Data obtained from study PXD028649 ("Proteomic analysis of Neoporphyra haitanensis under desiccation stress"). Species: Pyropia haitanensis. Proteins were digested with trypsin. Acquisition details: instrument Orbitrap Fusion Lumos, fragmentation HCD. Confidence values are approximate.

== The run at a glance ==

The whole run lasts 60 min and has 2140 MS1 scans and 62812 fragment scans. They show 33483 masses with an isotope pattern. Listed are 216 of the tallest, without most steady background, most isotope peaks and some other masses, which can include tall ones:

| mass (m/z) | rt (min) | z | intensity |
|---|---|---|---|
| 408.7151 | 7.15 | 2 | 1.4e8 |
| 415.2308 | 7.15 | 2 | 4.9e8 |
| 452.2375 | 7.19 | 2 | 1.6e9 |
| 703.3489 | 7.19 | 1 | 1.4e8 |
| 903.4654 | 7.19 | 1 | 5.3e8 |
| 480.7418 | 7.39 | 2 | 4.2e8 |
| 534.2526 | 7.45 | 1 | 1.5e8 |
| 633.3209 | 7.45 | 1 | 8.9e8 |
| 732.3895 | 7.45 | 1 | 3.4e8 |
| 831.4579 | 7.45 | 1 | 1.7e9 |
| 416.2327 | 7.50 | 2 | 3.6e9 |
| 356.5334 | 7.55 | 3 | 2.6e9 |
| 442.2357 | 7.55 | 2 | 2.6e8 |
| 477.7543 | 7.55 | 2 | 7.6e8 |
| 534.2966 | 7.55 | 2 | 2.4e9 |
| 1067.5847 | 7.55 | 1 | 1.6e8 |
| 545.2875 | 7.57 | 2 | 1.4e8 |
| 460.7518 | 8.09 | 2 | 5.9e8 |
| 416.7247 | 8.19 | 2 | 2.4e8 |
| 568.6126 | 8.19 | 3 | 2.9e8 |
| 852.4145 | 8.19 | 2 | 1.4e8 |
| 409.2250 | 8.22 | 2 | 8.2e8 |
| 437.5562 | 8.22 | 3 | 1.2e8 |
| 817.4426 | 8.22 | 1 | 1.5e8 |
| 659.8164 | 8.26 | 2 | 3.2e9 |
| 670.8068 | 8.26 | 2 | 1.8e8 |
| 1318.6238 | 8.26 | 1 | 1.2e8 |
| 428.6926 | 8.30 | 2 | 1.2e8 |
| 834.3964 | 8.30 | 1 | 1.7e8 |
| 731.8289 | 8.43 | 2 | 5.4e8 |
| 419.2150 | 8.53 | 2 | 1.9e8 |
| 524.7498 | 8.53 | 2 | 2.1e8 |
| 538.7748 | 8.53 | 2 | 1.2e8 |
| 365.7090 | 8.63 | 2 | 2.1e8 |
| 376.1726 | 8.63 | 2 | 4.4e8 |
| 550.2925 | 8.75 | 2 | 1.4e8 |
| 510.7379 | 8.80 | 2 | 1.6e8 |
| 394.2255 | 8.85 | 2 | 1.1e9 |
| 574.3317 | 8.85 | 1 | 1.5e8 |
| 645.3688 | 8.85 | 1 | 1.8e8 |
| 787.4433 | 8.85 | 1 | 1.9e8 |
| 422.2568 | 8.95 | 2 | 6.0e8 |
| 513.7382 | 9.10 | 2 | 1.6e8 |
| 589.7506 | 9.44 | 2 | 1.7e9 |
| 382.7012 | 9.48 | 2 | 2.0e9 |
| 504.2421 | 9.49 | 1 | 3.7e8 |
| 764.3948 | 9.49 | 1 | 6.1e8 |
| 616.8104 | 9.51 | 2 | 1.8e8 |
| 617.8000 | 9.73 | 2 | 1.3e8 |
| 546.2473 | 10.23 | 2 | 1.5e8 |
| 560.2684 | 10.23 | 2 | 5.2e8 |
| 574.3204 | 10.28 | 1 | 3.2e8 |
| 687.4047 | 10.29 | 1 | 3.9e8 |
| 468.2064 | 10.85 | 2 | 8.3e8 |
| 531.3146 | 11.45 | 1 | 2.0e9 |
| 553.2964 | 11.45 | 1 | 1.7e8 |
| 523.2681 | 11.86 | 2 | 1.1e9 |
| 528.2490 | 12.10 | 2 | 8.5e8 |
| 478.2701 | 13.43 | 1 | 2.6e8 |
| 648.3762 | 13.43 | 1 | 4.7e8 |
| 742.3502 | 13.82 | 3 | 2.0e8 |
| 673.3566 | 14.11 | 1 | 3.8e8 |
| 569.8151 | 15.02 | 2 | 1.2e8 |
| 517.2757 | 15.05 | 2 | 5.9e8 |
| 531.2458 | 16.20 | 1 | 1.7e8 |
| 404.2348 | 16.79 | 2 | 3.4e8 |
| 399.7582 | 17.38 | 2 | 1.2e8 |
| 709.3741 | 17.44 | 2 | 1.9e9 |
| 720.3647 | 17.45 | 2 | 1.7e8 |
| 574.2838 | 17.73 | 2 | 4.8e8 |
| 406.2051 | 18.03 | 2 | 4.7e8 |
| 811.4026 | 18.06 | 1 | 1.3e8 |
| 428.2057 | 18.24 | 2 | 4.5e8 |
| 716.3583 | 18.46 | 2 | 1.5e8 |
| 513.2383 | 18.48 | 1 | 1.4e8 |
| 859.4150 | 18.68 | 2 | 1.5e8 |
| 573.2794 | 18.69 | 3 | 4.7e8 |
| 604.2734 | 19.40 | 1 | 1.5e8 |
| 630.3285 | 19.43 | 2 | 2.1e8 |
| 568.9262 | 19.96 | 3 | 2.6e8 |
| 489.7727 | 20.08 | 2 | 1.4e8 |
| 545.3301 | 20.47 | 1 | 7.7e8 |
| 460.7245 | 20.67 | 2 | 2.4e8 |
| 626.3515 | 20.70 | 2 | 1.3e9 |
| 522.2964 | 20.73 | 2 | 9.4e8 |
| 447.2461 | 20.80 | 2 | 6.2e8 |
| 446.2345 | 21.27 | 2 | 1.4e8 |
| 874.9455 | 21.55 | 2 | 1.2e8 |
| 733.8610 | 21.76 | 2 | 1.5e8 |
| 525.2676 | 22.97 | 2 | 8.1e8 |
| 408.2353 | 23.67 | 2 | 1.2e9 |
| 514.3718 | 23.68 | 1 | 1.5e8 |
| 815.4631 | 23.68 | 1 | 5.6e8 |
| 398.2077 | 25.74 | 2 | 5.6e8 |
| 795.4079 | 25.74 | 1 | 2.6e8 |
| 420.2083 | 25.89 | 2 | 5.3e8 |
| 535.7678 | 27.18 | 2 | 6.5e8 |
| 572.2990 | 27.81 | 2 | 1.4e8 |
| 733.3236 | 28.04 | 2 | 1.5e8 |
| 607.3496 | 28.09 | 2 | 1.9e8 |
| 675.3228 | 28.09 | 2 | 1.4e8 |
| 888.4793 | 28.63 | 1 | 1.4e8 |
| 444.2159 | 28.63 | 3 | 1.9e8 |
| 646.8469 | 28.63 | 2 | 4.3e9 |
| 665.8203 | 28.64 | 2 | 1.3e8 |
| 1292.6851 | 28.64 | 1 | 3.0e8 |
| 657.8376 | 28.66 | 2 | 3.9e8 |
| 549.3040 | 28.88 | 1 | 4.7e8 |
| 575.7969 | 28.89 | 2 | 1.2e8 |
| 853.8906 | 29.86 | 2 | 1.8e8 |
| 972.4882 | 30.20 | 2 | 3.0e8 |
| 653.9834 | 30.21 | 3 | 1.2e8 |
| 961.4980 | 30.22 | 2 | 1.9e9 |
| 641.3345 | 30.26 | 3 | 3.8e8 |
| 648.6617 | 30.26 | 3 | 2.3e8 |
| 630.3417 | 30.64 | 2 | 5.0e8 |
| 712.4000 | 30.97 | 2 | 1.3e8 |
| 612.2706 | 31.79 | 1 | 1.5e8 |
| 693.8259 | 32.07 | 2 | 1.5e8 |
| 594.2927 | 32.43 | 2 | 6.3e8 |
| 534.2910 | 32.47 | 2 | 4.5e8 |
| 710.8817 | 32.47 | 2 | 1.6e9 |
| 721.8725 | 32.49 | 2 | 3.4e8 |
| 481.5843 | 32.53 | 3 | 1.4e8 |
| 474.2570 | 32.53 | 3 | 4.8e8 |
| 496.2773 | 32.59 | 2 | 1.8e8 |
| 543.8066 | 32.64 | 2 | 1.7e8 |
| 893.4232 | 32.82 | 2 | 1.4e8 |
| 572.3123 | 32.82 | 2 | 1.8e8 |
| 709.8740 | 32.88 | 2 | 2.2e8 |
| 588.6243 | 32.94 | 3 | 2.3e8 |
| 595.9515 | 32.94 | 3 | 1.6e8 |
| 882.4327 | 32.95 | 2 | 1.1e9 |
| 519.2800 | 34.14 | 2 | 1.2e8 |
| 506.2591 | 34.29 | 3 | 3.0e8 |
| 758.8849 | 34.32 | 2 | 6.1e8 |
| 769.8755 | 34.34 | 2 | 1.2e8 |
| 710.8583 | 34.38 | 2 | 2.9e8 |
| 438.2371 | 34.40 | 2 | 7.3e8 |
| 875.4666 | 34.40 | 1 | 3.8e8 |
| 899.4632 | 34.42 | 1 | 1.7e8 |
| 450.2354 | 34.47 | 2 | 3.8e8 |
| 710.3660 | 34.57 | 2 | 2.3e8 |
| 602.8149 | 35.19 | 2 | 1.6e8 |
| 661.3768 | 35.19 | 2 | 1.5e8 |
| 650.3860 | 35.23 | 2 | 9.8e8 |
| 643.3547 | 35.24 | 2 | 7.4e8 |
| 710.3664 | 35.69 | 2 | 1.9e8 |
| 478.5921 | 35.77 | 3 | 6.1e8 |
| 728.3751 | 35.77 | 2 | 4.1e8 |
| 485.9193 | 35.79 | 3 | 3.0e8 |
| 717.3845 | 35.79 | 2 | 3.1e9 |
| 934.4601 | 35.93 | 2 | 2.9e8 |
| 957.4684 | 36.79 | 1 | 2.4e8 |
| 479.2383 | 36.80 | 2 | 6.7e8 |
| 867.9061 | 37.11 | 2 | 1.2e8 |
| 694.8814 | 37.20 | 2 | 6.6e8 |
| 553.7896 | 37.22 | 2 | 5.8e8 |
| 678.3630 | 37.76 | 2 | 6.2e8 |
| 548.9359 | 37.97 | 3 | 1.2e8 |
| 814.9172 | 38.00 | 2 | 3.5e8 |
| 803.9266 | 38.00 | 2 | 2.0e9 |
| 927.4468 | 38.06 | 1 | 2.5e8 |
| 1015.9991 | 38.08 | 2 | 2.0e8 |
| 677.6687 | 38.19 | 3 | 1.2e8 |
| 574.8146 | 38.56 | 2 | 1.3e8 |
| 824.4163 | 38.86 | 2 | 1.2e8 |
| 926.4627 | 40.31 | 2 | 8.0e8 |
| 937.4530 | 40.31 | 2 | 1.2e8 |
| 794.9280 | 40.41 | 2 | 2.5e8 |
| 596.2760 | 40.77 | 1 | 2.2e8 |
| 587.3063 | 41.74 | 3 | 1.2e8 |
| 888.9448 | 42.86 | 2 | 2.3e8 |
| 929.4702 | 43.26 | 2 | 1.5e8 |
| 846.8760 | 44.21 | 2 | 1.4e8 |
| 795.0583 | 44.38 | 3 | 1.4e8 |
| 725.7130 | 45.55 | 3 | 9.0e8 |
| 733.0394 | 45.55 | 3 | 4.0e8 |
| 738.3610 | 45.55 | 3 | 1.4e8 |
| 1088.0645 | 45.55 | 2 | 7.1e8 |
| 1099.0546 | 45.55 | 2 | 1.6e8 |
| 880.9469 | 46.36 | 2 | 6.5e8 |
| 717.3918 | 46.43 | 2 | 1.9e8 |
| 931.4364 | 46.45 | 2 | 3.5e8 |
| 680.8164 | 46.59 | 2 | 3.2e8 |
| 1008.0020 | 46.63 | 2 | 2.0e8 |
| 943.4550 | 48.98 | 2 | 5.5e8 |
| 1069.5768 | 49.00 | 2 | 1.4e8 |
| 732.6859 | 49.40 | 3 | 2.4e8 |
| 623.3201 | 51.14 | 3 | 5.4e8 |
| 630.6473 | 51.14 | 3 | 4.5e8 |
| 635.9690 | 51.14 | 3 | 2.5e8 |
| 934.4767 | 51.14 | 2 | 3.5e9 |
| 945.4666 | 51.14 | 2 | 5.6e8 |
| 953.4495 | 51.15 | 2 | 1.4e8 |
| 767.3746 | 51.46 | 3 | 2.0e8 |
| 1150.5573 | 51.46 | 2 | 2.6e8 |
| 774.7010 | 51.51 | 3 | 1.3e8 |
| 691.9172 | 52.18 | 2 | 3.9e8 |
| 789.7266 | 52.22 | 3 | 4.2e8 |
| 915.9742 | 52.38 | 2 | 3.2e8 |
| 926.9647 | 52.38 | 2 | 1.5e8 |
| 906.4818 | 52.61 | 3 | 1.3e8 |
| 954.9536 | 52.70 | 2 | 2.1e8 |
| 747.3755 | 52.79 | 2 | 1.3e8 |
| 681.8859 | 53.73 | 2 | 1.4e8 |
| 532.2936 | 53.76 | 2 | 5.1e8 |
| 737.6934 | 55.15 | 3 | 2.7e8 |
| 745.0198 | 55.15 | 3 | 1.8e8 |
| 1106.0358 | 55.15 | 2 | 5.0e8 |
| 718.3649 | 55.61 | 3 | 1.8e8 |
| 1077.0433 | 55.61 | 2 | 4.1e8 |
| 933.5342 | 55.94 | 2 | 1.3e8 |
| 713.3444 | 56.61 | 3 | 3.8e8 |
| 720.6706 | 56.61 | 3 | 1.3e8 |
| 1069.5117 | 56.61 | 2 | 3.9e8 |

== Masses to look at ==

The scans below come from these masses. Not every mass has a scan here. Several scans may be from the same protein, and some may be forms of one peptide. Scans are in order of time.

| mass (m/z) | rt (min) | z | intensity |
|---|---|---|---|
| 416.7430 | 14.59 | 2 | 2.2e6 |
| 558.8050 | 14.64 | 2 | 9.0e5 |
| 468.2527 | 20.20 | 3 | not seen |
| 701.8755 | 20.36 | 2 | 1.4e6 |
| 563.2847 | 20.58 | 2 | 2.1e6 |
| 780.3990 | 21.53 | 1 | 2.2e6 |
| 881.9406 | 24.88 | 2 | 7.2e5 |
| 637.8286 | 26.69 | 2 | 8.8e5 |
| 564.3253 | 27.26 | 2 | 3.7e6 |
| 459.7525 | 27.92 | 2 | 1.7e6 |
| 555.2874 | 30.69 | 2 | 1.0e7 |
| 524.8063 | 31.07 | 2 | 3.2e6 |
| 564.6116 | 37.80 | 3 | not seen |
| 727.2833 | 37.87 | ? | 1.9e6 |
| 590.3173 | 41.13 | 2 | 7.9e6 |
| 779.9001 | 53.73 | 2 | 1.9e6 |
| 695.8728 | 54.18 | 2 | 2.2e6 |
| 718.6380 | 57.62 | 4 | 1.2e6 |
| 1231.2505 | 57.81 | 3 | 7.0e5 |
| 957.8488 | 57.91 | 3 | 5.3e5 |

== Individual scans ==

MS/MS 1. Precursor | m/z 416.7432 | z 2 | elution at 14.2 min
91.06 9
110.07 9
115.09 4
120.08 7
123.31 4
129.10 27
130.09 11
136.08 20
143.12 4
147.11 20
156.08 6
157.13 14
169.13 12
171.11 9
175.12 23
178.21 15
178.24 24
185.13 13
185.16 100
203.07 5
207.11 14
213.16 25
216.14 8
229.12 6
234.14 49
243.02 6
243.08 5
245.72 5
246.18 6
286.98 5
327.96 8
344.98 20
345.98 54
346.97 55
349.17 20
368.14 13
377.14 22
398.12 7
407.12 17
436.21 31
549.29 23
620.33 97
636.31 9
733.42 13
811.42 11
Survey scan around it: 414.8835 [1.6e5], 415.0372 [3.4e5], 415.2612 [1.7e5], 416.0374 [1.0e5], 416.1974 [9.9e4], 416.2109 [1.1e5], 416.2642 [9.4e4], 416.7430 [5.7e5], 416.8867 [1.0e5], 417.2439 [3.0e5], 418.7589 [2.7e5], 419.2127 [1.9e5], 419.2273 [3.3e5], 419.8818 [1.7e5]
What each peak is: [(147.11, "y1"), (234.14, "y2"), (349.17, "y3"), (436.21, "y4"), (549.29, "y5"), (620.33, "y6"), (733.42, "y7"), (213.16, "b2"), (129.10, "y1-H2O"), (130.09, "y1-NH3"), (216.14, "y2-H2O"), (185.16, "a2"), (157.13, "internal-IA-CO"), (185.13, "internal-IA")]
First choice: VIALSDSK
Estimated probability: 99%
Runners-up: n/a
From: Glutamate dehydrogenase (gdh, Q7XXT6, Pyropia yezoensis)

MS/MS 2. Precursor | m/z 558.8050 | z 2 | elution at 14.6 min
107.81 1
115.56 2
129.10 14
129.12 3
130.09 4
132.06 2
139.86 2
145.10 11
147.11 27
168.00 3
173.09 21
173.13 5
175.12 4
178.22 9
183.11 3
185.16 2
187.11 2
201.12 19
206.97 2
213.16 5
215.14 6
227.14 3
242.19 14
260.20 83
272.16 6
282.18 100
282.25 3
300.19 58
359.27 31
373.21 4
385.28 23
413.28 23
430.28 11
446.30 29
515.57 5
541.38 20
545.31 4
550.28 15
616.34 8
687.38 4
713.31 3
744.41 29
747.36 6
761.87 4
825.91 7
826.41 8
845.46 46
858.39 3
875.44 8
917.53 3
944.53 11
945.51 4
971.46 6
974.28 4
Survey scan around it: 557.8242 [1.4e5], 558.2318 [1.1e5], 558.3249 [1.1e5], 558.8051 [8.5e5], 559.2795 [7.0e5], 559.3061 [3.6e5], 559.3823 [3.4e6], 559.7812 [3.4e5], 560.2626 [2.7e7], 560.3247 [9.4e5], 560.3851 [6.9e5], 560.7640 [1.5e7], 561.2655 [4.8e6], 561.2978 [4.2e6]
What each peak is: [(175.12, "y1"), (430.28, "y4"), (545.31, "y5"), (616.34, "y6"), (687.38, "y7"), (744.41, "y8"), (845.46, "y9"), (944.53, "y10"), (173.09, "b2"), (272.16, "b3"), (373.21, "b4"), (145.10, "a2")]
First choice: TAVTGAADGVVR
Estimated probability: 99%
Runners-up: n/a
From: Uncharacterized protein (I4F81_008845, A0ACC3C7X8, Pyropia yezoensis)

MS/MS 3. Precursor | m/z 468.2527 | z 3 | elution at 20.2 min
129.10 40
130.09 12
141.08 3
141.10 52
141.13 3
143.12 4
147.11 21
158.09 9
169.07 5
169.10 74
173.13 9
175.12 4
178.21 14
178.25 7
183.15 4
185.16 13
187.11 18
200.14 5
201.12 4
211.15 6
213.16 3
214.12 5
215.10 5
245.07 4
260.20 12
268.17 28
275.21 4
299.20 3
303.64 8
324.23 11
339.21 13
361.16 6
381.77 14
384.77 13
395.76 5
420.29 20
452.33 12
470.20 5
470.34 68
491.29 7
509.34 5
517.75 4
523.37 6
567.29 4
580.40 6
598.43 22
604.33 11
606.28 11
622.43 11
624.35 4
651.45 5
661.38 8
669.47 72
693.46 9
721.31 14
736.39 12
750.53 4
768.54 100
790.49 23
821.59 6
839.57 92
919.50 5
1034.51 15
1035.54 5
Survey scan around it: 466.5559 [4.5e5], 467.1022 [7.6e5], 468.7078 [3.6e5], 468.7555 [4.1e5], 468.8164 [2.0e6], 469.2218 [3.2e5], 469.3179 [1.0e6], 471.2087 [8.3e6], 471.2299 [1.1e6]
What each peak is: [(147.11, "y1"), (275.21, "y2"), (491.29, "y4"), (661.38, "y6"), (1034.51, "y9"), (517.75, "y9(2+)"), (567.29, "y10(2+)"), (130.09, "y1-NH3"), (187.11, "y3-NH3(2+)"), (129.10, "a2")]
First choice: GVLVDEEGITDKK
Estimated probability: 90%
Runners-up: n/a
From: Glutamate dehydrogenase (gdh, Q7XXT6, Pyropia yezoensis)

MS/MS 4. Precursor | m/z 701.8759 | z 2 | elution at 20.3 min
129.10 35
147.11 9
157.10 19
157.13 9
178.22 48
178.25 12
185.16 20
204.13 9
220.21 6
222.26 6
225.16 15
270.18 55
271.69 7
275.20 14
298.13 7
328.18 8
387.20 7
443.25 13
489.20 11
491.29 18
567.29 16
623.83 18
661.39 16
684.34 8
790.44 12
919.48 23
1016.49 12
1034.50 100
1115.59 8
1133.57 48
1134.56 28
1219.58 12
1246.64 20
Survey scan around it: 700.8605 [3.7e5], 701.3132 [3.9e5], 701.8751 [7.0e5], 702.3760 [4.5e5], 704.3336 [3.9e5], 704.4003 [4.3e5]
The same neutral mass as scan 3, at another charge and at about the same time. Shared peaks include scan 3's y1, y2, y4, y6, y9 and y10(2+).
What each peak is: [(147.11, "y1"), (275.20, "y2"), (491.29, "y4"), (661.39, "y6"), (790.44, "y7"), (919.48, "y8"), (1034.50, "y9"), (1133.57, "y10"), (567.29, "y10(2+)"), (1246.64, "y11"), (623.83, "y11(2+)"), (157.10, "b2"), (270.18, "b3"), (1016.49, "y9-H2O"), (129.10, "a2")]
First choice: GVLVDEEGITDKK
Estimated probability: 99%
Runners-up: n/a
From: Glutamate dehydrogenase (gdh, Q7XXT6, Pyropia yezoensis)

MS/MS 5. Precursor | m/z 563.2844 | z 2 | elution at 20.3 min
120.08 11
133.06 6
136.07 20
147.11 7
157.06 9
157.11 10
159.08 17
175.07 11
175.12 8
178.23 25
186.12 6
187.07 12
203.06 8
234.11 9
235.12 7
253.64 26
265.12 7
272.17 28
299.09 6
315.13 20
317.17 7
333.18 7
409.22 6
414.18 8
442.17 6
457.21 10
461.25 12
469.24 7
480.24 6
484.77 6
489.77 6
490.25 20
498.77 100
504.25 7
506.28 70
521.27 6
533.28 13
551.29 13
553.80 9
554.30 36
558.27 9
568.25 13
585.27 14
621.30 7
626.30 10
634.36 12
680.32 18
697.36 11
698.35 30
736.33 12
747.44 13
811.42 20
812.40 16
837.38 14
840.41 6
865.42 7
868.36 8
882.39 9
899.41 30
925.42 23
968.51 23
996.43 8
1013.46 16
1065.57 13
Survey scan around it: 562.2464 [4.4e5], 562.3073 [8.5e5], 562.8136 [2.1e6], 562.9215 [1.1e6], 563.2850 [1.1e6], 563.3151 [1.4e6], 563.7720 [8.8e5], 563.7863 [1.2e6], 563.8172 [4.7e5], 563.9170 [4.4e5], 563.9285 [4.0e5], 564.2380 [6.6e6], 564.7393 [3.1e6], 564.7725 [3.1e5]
What each peak is: [(147.11, "y1"), (457.21, "y3"), (585.27, "y4"), (698.35, "y5"), (811.42, "y6"), (187.07, "b2"), (315.13, "b3"), (521.27, "y4-CH4SO"), (568.25, "y4-NH3"), (634.36, "y5-CH4SO"), (747.44, "y6-CH4SO"), (159.08, "a2"), (136.07, "Imm-Y")]
First choice: GEQLIQM[Oxidation]YK
Estimated probability: 99%
Runners-up: n/a
From: Uncharacterized protein (I4F81_005393, A0ACC3BYP7, Pyropia yezoensis)

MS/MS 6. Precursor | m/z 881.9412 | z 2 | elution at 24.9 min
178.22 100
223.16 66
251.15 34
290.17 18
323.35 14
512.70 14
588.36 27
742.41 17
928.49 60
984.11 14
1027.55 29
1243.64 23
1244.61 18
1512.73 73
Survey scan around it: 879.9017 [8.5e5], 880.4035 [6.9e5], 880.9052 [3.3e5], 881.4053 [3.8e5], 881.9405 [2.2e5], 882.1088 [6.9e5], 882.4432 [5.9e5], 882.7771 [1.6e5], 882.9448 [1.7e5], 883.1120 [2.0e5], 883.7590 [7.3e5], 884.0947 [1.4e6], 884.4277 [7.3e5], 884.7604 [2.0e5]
What each peak is: [(588.36, "y6"), (928.49, "y10"), (1027.55, "y11"), (1243.64, "y13"), (1512.73, "y16"), (251.15, "b2"), (290.17, "b3-H2O"), (223.16, "a2")]
First choice: HIGPDTDVPAGDIGVSGR
Estimated probability: 90%
Runners-up: n/a
From: Glutamate dehydrogenase (gdh, Q7XXT6, Pyropia yezoensis)

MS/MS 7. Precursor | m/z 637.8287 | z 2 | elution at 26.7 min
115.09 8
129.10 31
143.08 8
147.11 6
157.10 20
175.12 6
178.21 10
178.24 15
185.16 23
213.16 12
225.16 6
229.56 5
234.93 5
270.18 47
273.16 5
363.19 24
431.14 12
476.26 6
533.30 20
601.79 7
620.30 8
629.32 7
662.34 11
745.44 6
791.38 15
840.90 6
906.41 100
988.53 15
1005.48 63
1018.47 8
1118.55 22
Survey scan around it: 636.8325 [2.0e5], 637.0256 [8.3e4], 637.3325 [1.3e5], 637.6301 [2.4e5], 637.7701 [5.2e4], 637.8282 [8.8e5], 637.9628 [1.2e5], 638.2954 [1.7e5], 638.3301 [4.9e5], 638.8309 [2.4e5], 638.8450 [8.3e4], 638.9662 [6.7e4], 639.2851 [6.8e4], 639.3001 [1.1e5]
Compared with scan 3, this peptide measures about 128.09 Da lighter. Recurring here: scan 3's y1. Moved by the same mass: that scan's y4 to 363.19 (y3 here), y6 to 533.30 (y5 here), y9 to 906.41 (y8 here).
What each peak is: [(147.11, "y1"), (363.19, "y3"), (533.30, "y5"), (662.34, "y6"), (791.38, "y7"), (906.41, "y8"), (1005.48, "y9"), (1118.55, "y10"), (157.10, "b2"), (270.18, "b3"), (129.10, "a2"), (629.32, "precursor-NH3(2+)"), (185.16, "internal-VL-CO"), (213.16, "internal-VL"), (431.14, "internal-DEEG")]
First choice: GVLVDEEGITDK
Estimated probability: 99%
Runners-up: n/a
From: Glutamate dehydrogenase (gdh, Q7XXT6, Pyropia yezoensis)

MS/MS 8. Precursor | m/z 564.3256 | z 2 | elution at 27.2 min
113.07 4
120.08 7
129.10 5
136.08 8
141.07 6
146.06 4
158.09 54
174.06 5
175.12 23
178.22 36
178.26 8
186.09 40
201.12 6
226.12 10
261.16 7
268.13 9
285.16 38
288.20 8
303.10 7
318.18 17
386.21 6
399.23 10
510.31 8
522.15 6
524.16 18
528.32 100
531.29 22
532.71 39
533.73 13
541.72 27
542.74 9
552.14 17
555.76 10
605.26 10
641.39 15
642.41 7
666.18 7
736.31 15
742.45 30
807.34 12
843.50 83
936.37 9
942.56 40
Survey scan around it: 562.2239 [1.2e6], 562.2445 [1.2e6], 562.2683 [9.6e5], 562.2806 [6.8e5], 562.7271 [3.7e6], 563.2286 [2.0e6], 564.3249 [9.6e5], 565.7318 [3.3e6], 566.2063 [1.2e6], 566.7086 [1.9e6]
What each peak is: [(261.16, "y3"), (318.18, "y4"), (528.32, "y6"), (641.39, "y7"), (742.45, "y8"), (843.50, "y9"), (942.56, "y10"), (186.09, "b2"), (285.16, "b3"), (386.21, "b4"), (129.10, "y1-H2O"), (268.13, "b3-NH3"), (158.09, "a2"), (201.12, "internal-VT")]
First choice: NAVTTLPLGGGK
Estimated probability: 99%
Runners-up: n/a
From: Glutamate dehydrogenase (gdh, Q7XXT6, Pyropia yezoensis)

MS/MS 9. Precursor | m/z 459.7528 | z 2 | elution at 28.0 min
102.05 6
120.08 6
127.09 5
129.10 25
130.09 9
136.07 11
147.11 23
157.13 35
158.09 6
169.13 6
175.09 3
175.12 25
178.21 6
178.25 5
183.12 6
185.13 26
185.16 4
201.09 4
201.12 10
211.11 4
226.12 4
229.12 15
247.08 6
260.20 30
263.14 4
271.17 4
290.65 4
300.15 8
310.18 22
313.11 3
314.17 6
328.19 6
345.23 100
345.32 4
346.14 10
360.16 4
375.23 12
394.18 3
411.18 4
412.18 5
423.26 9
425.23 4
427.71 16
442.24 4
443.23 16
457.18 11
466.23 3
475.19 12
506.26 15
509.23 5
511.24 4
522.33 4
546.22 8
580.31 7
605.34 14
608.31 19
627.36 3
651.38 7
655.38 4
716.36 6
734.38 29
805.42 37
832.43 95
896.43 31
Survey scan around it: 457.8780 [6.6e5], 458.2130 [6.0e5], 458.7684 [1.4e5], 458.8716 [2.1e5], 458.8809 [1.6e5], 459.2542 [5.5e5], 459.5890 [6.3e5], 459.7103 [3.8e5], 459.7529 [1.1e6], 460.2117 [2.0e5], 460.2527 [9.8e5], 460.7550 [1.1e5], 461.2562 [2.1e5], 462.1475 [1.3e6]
What each peak is: [(147.11, "y1"), (260.20, "y2"), (375.23, "y3"), (506.26, "y4"), (605.34, "y5"), (734.38, "y6"), (805.42, "y7"), (185.13, "b2"), (314.17, "b3"), (129.10, "y1-H2O"), (130.09, "y1-NH3"), (716.36, "y6-H2O"), (157.13, "a2"), (300.15, "internal-AEV"), (346.14, "internal-VMD"), (360.16, "internal-EVM"), (475.19, "internal-EVMD"), (102.05, "Imm-E")]
First choice: LAEVMDIK
Estimated probability: 99%
Runners-up: n/a
From: Glutamate dehydrogenase (gdh, Q7XXT6, Pyropia yezoensis)

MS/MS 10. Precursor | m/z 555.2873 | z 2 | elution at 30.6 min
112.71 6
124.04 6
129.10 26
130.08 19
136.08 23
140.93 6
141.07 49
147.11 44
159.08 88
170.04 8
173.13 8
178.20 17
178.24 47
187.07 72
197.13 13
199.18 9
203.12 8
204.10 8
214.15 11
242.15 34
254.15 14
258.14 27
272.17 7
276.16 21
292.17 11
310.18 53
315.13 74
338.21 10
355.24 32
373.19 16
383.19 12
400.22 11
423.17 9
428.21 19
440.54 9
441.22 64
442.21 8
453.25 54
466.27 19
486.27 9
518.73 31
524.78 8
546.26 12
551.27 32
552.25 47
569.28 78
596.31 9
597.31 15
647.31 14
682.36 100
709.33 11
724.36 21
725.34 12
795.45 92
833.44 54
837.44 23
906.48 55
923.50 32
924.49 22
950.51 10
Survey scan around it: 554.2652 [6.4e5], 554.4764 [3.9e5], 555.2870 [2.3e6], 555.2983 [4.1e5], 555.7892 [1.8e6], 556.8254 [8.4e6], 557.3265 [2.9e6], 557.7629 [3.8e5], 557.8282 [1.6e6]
Compared with scan 5, the neutral mass is about 15.99 Da lighter. The peaks in common include scan 5's b2, b3 and y1. Shifted by that mass: scan 5's y3 to 441.22, y4 to 569.28, y5 to 682.36, y6 to 795.45.
What each peak is: [(147.11, "y1"), (310.18, "y2"), (441.22, "y3"), (569.28, "y4"), (682.36, "y5"), (795.45, "y6"), (923.50, "y7"), (187.07, "b2"), (315.13, "b3"), (428.21, "b4"), (129.10, "y1-H2O"), (130.08, "y1-NH3"), (292.17, "y2-H2O"), (551.27, "y4-H2O"), (552.25, "y4-NH3"), (906.48, "y7-NH3"), (159.08, "a2"), (400.22, "a4"), (214.15, "internal-QL-CO"), (242.15, "internal-QL"), (355.24, "internal-QLI"), (373.19, "internal-IQM"), (423.17, "internal-QMY"), (136.08, "Imm-Y")]
First choice: GEQLIQMYK
Estimated probability: 99%
Runners-up: n/a
From: Uncharacterized protein (I4F81_005393, A0ACC3BYP7, Pyropia yezoensis)

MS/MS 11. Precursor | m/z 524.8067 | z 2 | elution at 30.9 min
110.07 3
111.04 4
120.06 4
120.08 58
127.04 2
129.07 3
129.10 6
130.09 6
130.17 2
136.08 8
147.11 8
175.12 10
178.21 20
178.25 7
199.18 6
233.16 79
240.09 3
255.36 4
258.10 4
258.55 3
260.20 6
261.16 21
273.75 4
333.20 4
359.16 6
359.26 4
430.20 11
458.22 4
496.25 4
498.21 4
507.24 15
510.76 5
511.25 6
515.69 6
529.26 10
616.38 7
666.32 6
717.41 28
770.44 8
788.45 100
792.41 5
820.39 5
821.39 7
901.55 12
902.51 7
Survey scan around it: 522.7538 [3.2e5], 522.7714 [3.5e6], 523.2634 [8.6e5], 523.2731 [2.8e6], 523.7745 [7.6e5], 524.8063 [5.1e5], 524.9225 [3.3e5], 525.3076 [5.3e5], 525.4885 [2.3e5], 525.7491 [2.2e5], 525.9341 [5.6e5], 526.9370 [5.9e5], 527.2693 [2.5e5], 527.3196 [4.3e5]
What each peak is: [(147.11, "y1"), (260.20, "y2"), (359.26, "y3"), (616.38, "y5"), (717.41, "y6"), (788.45, "y7"), (901.55, "y8"), (261.16, "b2"), (902.51, "b8"), (129.10, "y1-H2O"), (130.09, "y1-NH3"), (770.44, "y7-H2O"), (233.16, "a2"), (359.16, "internal-TEQ"), (458.22, "internal-TEQV"), (120.08, "Imm-F")]
First choice: FLATEQVLK
Estimated probability: 99%
Runners-up: n/a
From: Glutamate dehydrogenase (gdh, Q7XXT6, Pyropia yezoensis)

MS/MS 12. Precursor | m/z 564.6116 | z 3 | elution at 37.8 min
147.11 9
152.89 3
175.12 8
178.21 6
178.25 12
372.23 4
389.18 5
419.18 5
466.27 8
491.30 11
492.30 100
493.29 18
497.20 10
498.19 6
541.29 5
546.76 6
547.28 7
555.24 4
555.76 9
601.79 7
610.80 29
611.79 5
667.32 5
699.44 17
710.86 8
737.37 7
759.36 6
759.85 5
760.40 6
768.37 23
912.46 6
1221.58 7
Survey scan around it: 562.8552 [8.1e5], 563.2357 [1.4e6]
What each peak is: [(147.11, "y1"), (699.44, "y7"), (610.80, "y12(2+)"), (710.86, "y14(2+)"), (768.37, "y15(2+)"), (601.79, "y12-H2O(2+)"), (759.36, "y15-H2O(2+)"), (759.85, "y15-NH3(2+)")]
First choice: GVDSIPAAEDPGVLSVK and a calcium ion in place of two protons (+37.947 Da), position not fixed by the fragments
Estimated probability: 40%
Runners-up: n/a
From: Uncharacterized protein (I4F81_005393, A0ACC3BYP7, Pyropia yezoensis), if the peptide is right

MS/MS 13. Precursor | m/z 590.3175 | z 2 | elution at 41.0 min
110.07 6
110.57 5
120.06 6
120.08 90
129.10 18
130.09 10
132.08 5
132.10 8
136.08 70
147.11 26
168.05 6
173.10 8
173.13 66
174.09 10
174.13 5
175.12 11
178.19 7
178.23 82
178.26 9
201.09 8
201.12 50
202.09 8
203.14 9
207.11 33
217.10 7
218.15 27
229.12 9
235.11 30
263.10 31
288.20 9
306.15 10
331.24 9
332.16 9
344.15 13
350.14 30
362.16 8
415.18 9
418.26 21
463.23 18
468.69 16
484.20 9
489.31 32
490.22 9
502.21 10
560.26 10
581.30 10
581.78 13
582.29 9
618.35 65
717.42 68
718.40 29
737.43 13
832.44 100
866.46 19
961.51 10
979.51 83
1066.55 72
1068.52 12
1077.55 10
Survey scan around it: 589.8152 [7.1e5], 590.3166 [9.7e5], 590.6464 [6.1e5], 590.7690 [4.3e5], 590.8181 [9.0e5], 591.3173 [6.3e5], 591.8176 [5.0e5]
What each peak is: [(147.11, "y1"), (218.15, "y2"), (331.24, "y3"), (418.26, "y4"), (618.35, "y6"), (717.42, "y7"), (832.44, "y8"), (979.51, "y9"), (1066.55, "y10"), (201.12, "b2"), (463.23, "b4"), (129.10, "y1-H2O"), (130.09, "y1-NH3"), (961.51, "y9-H2O"), (173.13, "a2"), (201.09, "internal-E[Methyl]G"), (207.11, "internal-SF-CO"), (217.10, "internal-SF-H2O"), (235.11, "internal-SF"), (263.10, "internal-FD"), (350.14, "internal-SFD"), (415.18, "internal-DVE[Methyl]G"), (120.08, "Imm-F")]
First choice: LSFDVE[Methyl]GSIAK
Estimated probability: 40%
Runners-up: n/a
From: Uncharacterized protein (I4F81_005393, A0ACC3BYP7, Pyropia yezoensis), if the peptide is right

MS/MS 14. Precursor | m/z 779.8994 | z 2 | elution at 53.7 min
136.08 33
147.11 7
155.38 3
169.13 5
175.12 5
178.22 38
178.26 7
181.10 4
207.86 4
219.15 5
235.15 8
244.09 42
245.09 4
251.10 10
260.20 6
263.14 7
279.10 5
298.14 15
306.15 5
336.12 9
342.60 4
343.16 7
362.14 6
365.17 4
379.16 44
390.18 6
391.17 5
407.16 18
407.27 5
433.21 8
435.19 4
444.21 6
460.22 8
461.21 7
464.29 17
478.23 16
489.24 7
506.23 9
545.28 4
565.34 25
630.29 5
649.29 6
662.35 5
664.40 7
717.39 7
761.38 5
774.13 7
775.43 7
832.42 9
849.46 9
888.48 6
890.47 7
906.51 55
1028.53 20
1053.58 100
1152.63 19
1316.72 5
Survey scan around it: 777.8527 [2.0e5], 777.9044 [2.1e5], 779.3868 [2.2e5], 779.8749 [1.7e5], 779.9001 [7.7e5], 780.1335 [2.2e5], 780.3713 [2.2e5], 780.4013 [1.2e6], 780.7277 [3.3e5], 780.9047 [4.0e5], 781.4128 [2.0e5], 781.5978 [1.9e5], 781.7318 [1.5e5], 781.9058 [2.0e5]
What each peak is: [(147.11, "y1"), (260.20, "y2"), (407.27, "y3"), (464.29, "y4"), (565.34, "y5"), (664.40, "y6"), (906.51, "y9"), (1053.58, "y10"), (1152.63, "y11"), (244.09, "b3"), (407.16, "b4"), (506.23, "b5"), (888.48, "y9-H2O"), (379.16, "a4"), (251.10, "internal-DY-CO"), (263.14, "internal-YV"), (279.10, "internal-DY"), (306.15, "internal-TGF"), (336.12, "internal-GDY"), (390.18, "internal-FGAN"), (435.19, "internal-GDYV"), (136.08, "Imm-Y")]
First choice: AGDYVFGANVTGFLK
Estimated probability: 99%
Runners-up: n/a
From: Glutamate dehydrogenase (gdh, Q7XXT6, Pyropia yezoensis)

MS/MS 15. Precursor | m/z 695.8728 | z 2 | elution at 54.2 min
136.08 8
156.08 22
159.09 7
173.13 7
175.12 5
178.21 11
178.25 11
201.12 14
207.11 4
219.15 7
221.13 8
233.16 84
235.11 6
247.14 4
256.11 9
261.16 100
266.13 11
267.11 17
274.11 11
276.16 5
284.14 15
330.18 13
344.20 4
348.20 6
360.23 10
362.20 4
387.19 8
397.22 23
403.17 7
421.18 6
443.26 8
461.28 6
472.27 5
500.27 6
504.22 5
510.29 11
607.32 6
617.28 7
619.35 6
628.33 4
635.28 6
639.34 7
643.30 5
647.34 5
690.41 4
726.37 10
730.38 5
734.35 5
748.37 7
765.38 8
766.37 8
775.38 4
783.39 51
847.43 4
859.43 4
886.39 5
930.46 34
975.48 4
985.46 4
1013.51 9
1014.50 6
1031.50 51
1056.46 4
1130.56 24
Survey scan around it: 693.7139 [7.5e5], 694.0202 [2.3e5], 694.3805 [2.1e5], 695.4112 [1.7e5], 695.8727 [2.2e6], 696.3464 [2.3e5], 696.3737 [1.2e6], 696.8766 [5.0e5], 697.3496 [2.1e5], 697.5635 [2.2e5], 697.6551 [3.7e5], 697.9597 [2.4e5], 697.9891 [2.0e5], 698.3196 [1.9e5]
What each peak is: [(156.08, "y1"), (284.14, "y2"), (397.22, "y3"), (639.34, "y5"), (726.37, "y6"), (783.39, "y7"), (930.46, "y8"), (1031.50, "y9"), (261.16, "b2"), (360.23, "b3"), (461.28, "b4"), (266.13, "y2-H2O"), (267.11, "y2-NH3"), (765.38, "y7-H2O"), (766.37, "y7-NH3"), (1013.51, "y9-H2O"), (1014.50, "y9-NH3"), (443.26, "b4-H2O"), (233.16, "a2"), (173.13, "internal-VT-CO"), (201.12, "internal-VT"), (219.15, "internal-FV-CO"), (247.14, "internal-FV"), (387.19, "internal-GSEI")]
First choice: LFVTFGSEILQH
Estimated probability: 99%
Runners-up: n/a
From: Uncharacterized protein (I4F81_005393, A0ACC3BYP7, Pyropia yezoensis)

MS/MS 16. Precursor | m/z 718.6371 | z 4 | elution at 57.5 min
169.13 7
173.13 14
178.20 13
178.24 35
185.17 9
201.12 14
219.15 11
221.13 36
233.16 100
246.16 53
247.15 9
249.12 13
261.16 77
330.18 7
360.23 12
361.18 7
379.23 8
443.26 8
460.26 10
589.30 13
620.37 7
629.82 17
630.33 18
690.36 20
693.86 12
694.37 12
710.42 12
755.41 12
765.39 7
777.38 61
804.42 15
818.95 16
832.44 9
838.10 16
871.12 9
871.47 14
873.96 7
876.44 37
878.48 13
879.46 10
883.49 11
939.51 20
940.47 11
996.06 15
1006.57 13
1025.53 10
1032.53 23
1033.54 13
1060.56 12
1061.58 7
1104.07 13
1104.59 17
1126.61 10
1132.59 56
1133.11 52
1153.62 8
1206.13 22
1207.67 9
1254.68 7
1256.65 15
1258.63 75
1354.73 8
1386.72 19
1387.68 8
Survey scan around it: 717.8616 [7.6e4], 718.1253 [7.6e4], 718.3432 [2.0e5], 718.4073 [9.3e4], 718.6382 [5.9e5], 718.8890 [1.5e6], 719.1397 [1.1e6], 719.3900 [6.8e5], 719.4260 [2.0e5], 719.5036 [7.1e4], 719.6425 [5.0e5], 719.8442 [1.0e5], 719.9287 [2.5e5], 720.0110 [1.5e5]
What each peak is: [(246.16, "y2"), (361.18, "y3"), (460.26, "y4"), (589.30, "y5"), (777.38, "y7"), (876.44, "y8"), (1032.53, "y10"), (1258.63, "y12"), (629.82, "y12(2+)"), (1386.72, "y13"), (693.86, "y13(2+)"), (818.95, "y15(2+)"), (939.51, "y17(2+)"), (996.06, "y18(2+)"), (1060.56, "y19(2+)"), (1104.07, "y20(2+)"), (1132.59, "y21(2+)"), (755.41, "y21(3+)"), (1206.13, "y22(2+)"), (804.42, "y22(3+)"), (1256.65, "y23(2+)"), (838.10, "y23(3+)"), (871.12, "y24(3+)"), (261.16, "b2"), (360.23, "b3"), (873.96, "y16-H2O(2+)"), (443.26, "b4-H2O"), (1354.73, "b12-H2O"), (1133.11, "b21-H2O(2+)"), (233.16, "a2"), (173.13, "internal-VT-CO"), (201.12, "internal-VT"), (221.13, "internal-TF-CO"), (249.12, "internal-TF")]
First choice: LFVTFGSEILQHLKPEGVVSTEVDAR
Estimated probability: 99%
Runners-up: n/a
From: Uncharacterized protein (I4F81_005393, A0ACC3BYP7, Pyropia yezoensis)

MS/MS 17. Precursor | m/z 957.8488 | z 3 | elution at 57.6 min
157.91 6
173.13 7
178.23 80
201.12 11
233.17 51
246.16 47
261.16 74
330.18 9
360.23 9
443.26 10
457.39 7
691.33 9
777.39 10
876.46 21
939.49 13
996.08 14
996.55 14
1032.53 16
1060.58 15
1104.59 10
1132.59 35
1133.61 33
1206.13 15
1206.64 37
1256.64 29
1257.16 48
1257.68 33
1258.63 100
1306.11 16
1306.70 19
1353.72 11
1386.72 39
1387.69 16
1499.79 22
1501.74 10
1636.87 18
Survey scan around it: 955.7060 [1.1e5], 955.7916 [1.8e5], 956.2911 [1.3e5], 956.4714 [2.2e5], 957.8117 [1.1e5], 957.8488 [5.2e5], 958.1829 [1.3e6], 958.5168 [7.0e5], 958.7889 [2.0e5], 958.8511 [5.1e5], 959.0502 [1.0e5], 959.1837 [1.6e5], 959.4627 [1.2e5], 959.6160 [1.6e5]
The same neutral mass as scan 16, at another charge and at about the same time. Shared peaks include scan 16's y10, y12, y13, y17(2+), y19(2+), y21(2+), y22(2+) and y23(2+).
What each peak is: [(246.16, "y2"), (777.39, "y7"), (876.46, "y8"), (1032.53, "y10"), (1258.63, "y12"), (1386.72, "y13"), (1499.79, "y14"), (1636.87, "y15"), (939.49, "y17(2+)"), (1060.58, "y19(2+)"), (1132.59, "y21(2+)"), (1206.13, "y22(2+)"), (1256.64, "y23(2+)"), (261.16, "b2"), (360.23, "b3"), (1206.64, "b22(2+)"), (443.26, "b4-H2O"), (1133.61, "b21-NH3(2+)"), (233.17, "a2"), (173.13, "internal-VT-CO"), (201.12, "internal-VT")]
First choice: LFVTFGSEILQHLKPEGVVSTEVDAR
Estimated probability: 99%
Runners-up: n/a
From: Uncharacterized protein (I4F81_005393, A0ACC3BYP7, Pyropia yezoensis)

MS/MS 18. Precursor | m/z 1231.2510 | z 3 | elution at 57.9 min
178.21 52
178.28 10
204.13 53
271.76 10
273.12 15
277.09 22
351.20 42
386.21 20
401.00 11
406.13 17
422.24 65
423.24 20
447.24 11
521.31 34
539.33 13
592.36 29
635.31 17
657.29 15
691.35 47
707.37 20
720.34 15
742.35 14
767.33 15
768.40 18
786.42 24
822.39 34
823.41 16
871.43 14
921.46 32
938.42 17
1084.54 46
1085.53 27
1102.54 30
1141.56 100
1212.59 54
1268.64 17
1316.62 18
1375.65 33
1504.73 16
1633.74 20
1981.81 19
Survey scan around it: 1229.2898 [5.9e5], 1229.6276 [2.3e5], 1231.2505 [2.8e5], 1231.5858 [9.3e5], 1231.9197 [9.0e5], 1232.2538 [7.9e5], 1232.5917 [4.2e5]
What each peak is: [(204.13, "y2"), (351.20, "y3"), (422.24, "y4"), (521.31, "y5"), (707.37, "y7"), (822.39, "y8"), (921.46, "y9"), (1084.54, "y10"), (1141.56, "y11"), (1212.59, "y12"), (1375.65, "y13"), (1633.74, "y15"), (386.21, "b4"), (1102.54, "b11"), (768.40, "b8-H2O"), (1085.53, "b11-NH3"), (273.12, "internal-SGQ"), (277.09, "internal-EM[Oxidation]"), (406.13, "internal-EM[Oxidation]E")]
First choice: LSGQLTDATTNPSLVAAAAEM[Oxidation]EEYAGYVDDAVAFGK
Estimated probability: 90%
Runners-up: n/a
From: Uncharacterized protein (I4F81_005393, A0ACC3BYP7, Pyropia yezoensis)

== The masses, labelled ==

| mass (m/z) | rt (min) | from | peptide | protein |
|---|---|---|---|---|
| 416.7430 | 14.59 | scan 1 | VIALSDSK | gdh |
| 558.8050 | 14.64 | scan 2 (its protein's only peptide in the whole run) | TAVTGAADGVVR | Uncharacterized protein (A0ACC3C7X8) (rests on one peptide) |
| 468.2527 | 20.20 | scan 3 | GVLVDEEGITDKK | gdh |
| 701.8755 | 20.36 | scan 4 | GVLVDEEGITDKK | gdh |
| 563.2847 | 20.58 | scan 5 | GEQLIQM[Oxidation]YK | Uncharacterized protein (A0ACC3BYP7) |
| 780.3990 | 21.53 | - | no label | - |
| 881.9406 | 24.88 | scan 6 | HIGPDTDVPAGDIGVSGR | gdh |
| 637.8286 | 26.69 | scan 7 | GVLVDEEGITDK | gdh |
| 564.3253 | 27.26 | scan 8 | NAVTTLPLGGGK | gdh |
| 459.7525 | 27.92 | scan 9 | LAEVMDIK | gdh |
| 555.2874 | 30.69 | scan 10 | GEQLIQMYK | Uncharacterized protein (A0ACC3BYP7) |
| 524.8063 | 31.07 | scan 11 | FLATEQVLK | gdh |
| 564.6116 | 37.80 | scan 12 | GVDSIPAAEDPGVLSVK and a calcium ion in place of two protons (+37.947 Da), position not fixed by the fragments (only a guess) | Uncharacterized protein (A0ACC3BYP7), if the peptide is right |
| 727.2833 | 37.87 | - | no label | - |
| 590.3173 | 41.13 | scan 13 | LSFDVE[Methyl]GSIAK (only a guess) | Uncharacterized protein (A0ACC3BYP7), if the peptide is right |
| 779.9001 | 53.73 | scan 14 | AGDYVFGANVTGFLK | gdh |
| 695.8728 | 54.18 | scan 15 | LFVTFGSEILQH | Uncharacterized protein (A0ACC3BYP7) |
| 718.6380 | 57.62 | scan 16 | LFVTFGSEILQHLKPEGVVSTEVDAR | Uncharacterized protein (A0ACC3BYP7) |
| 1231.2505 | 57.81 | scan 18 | LSGQLTDATTNPSLVAAAAEM[Oxidation]EEYAGYVDDAVAFGK | Uncharacterized protein (A0ACC3BYP7) |
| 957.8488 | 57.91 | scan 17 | LFVTFGSEILQHLKPEGVVSTEVDAR | Uncharacterized protein (A0ACC3BYP7) |

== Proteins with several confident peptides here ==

- Scans 1, 3, 4, 6, 7, 8, 9, 11 and 14: 8 peptides of Glutamate dehydrogenase (gdh, Q7XXT6, Pyropia yezoensis). These scans cover residues 135-155, 184-201, 285-313 and 462-476 of its 487 residues.
- Scans 5, 10, 15, 16, 17 and 18: 4 peptides of Uncharacterized protein (I4F81_005393, A0ACC3BYP7, Pyropia yezoensis). These scans cover residues 77-112, 129-154 and 166-174 of its 373 residues. Scans 12 and 13 may belong here too.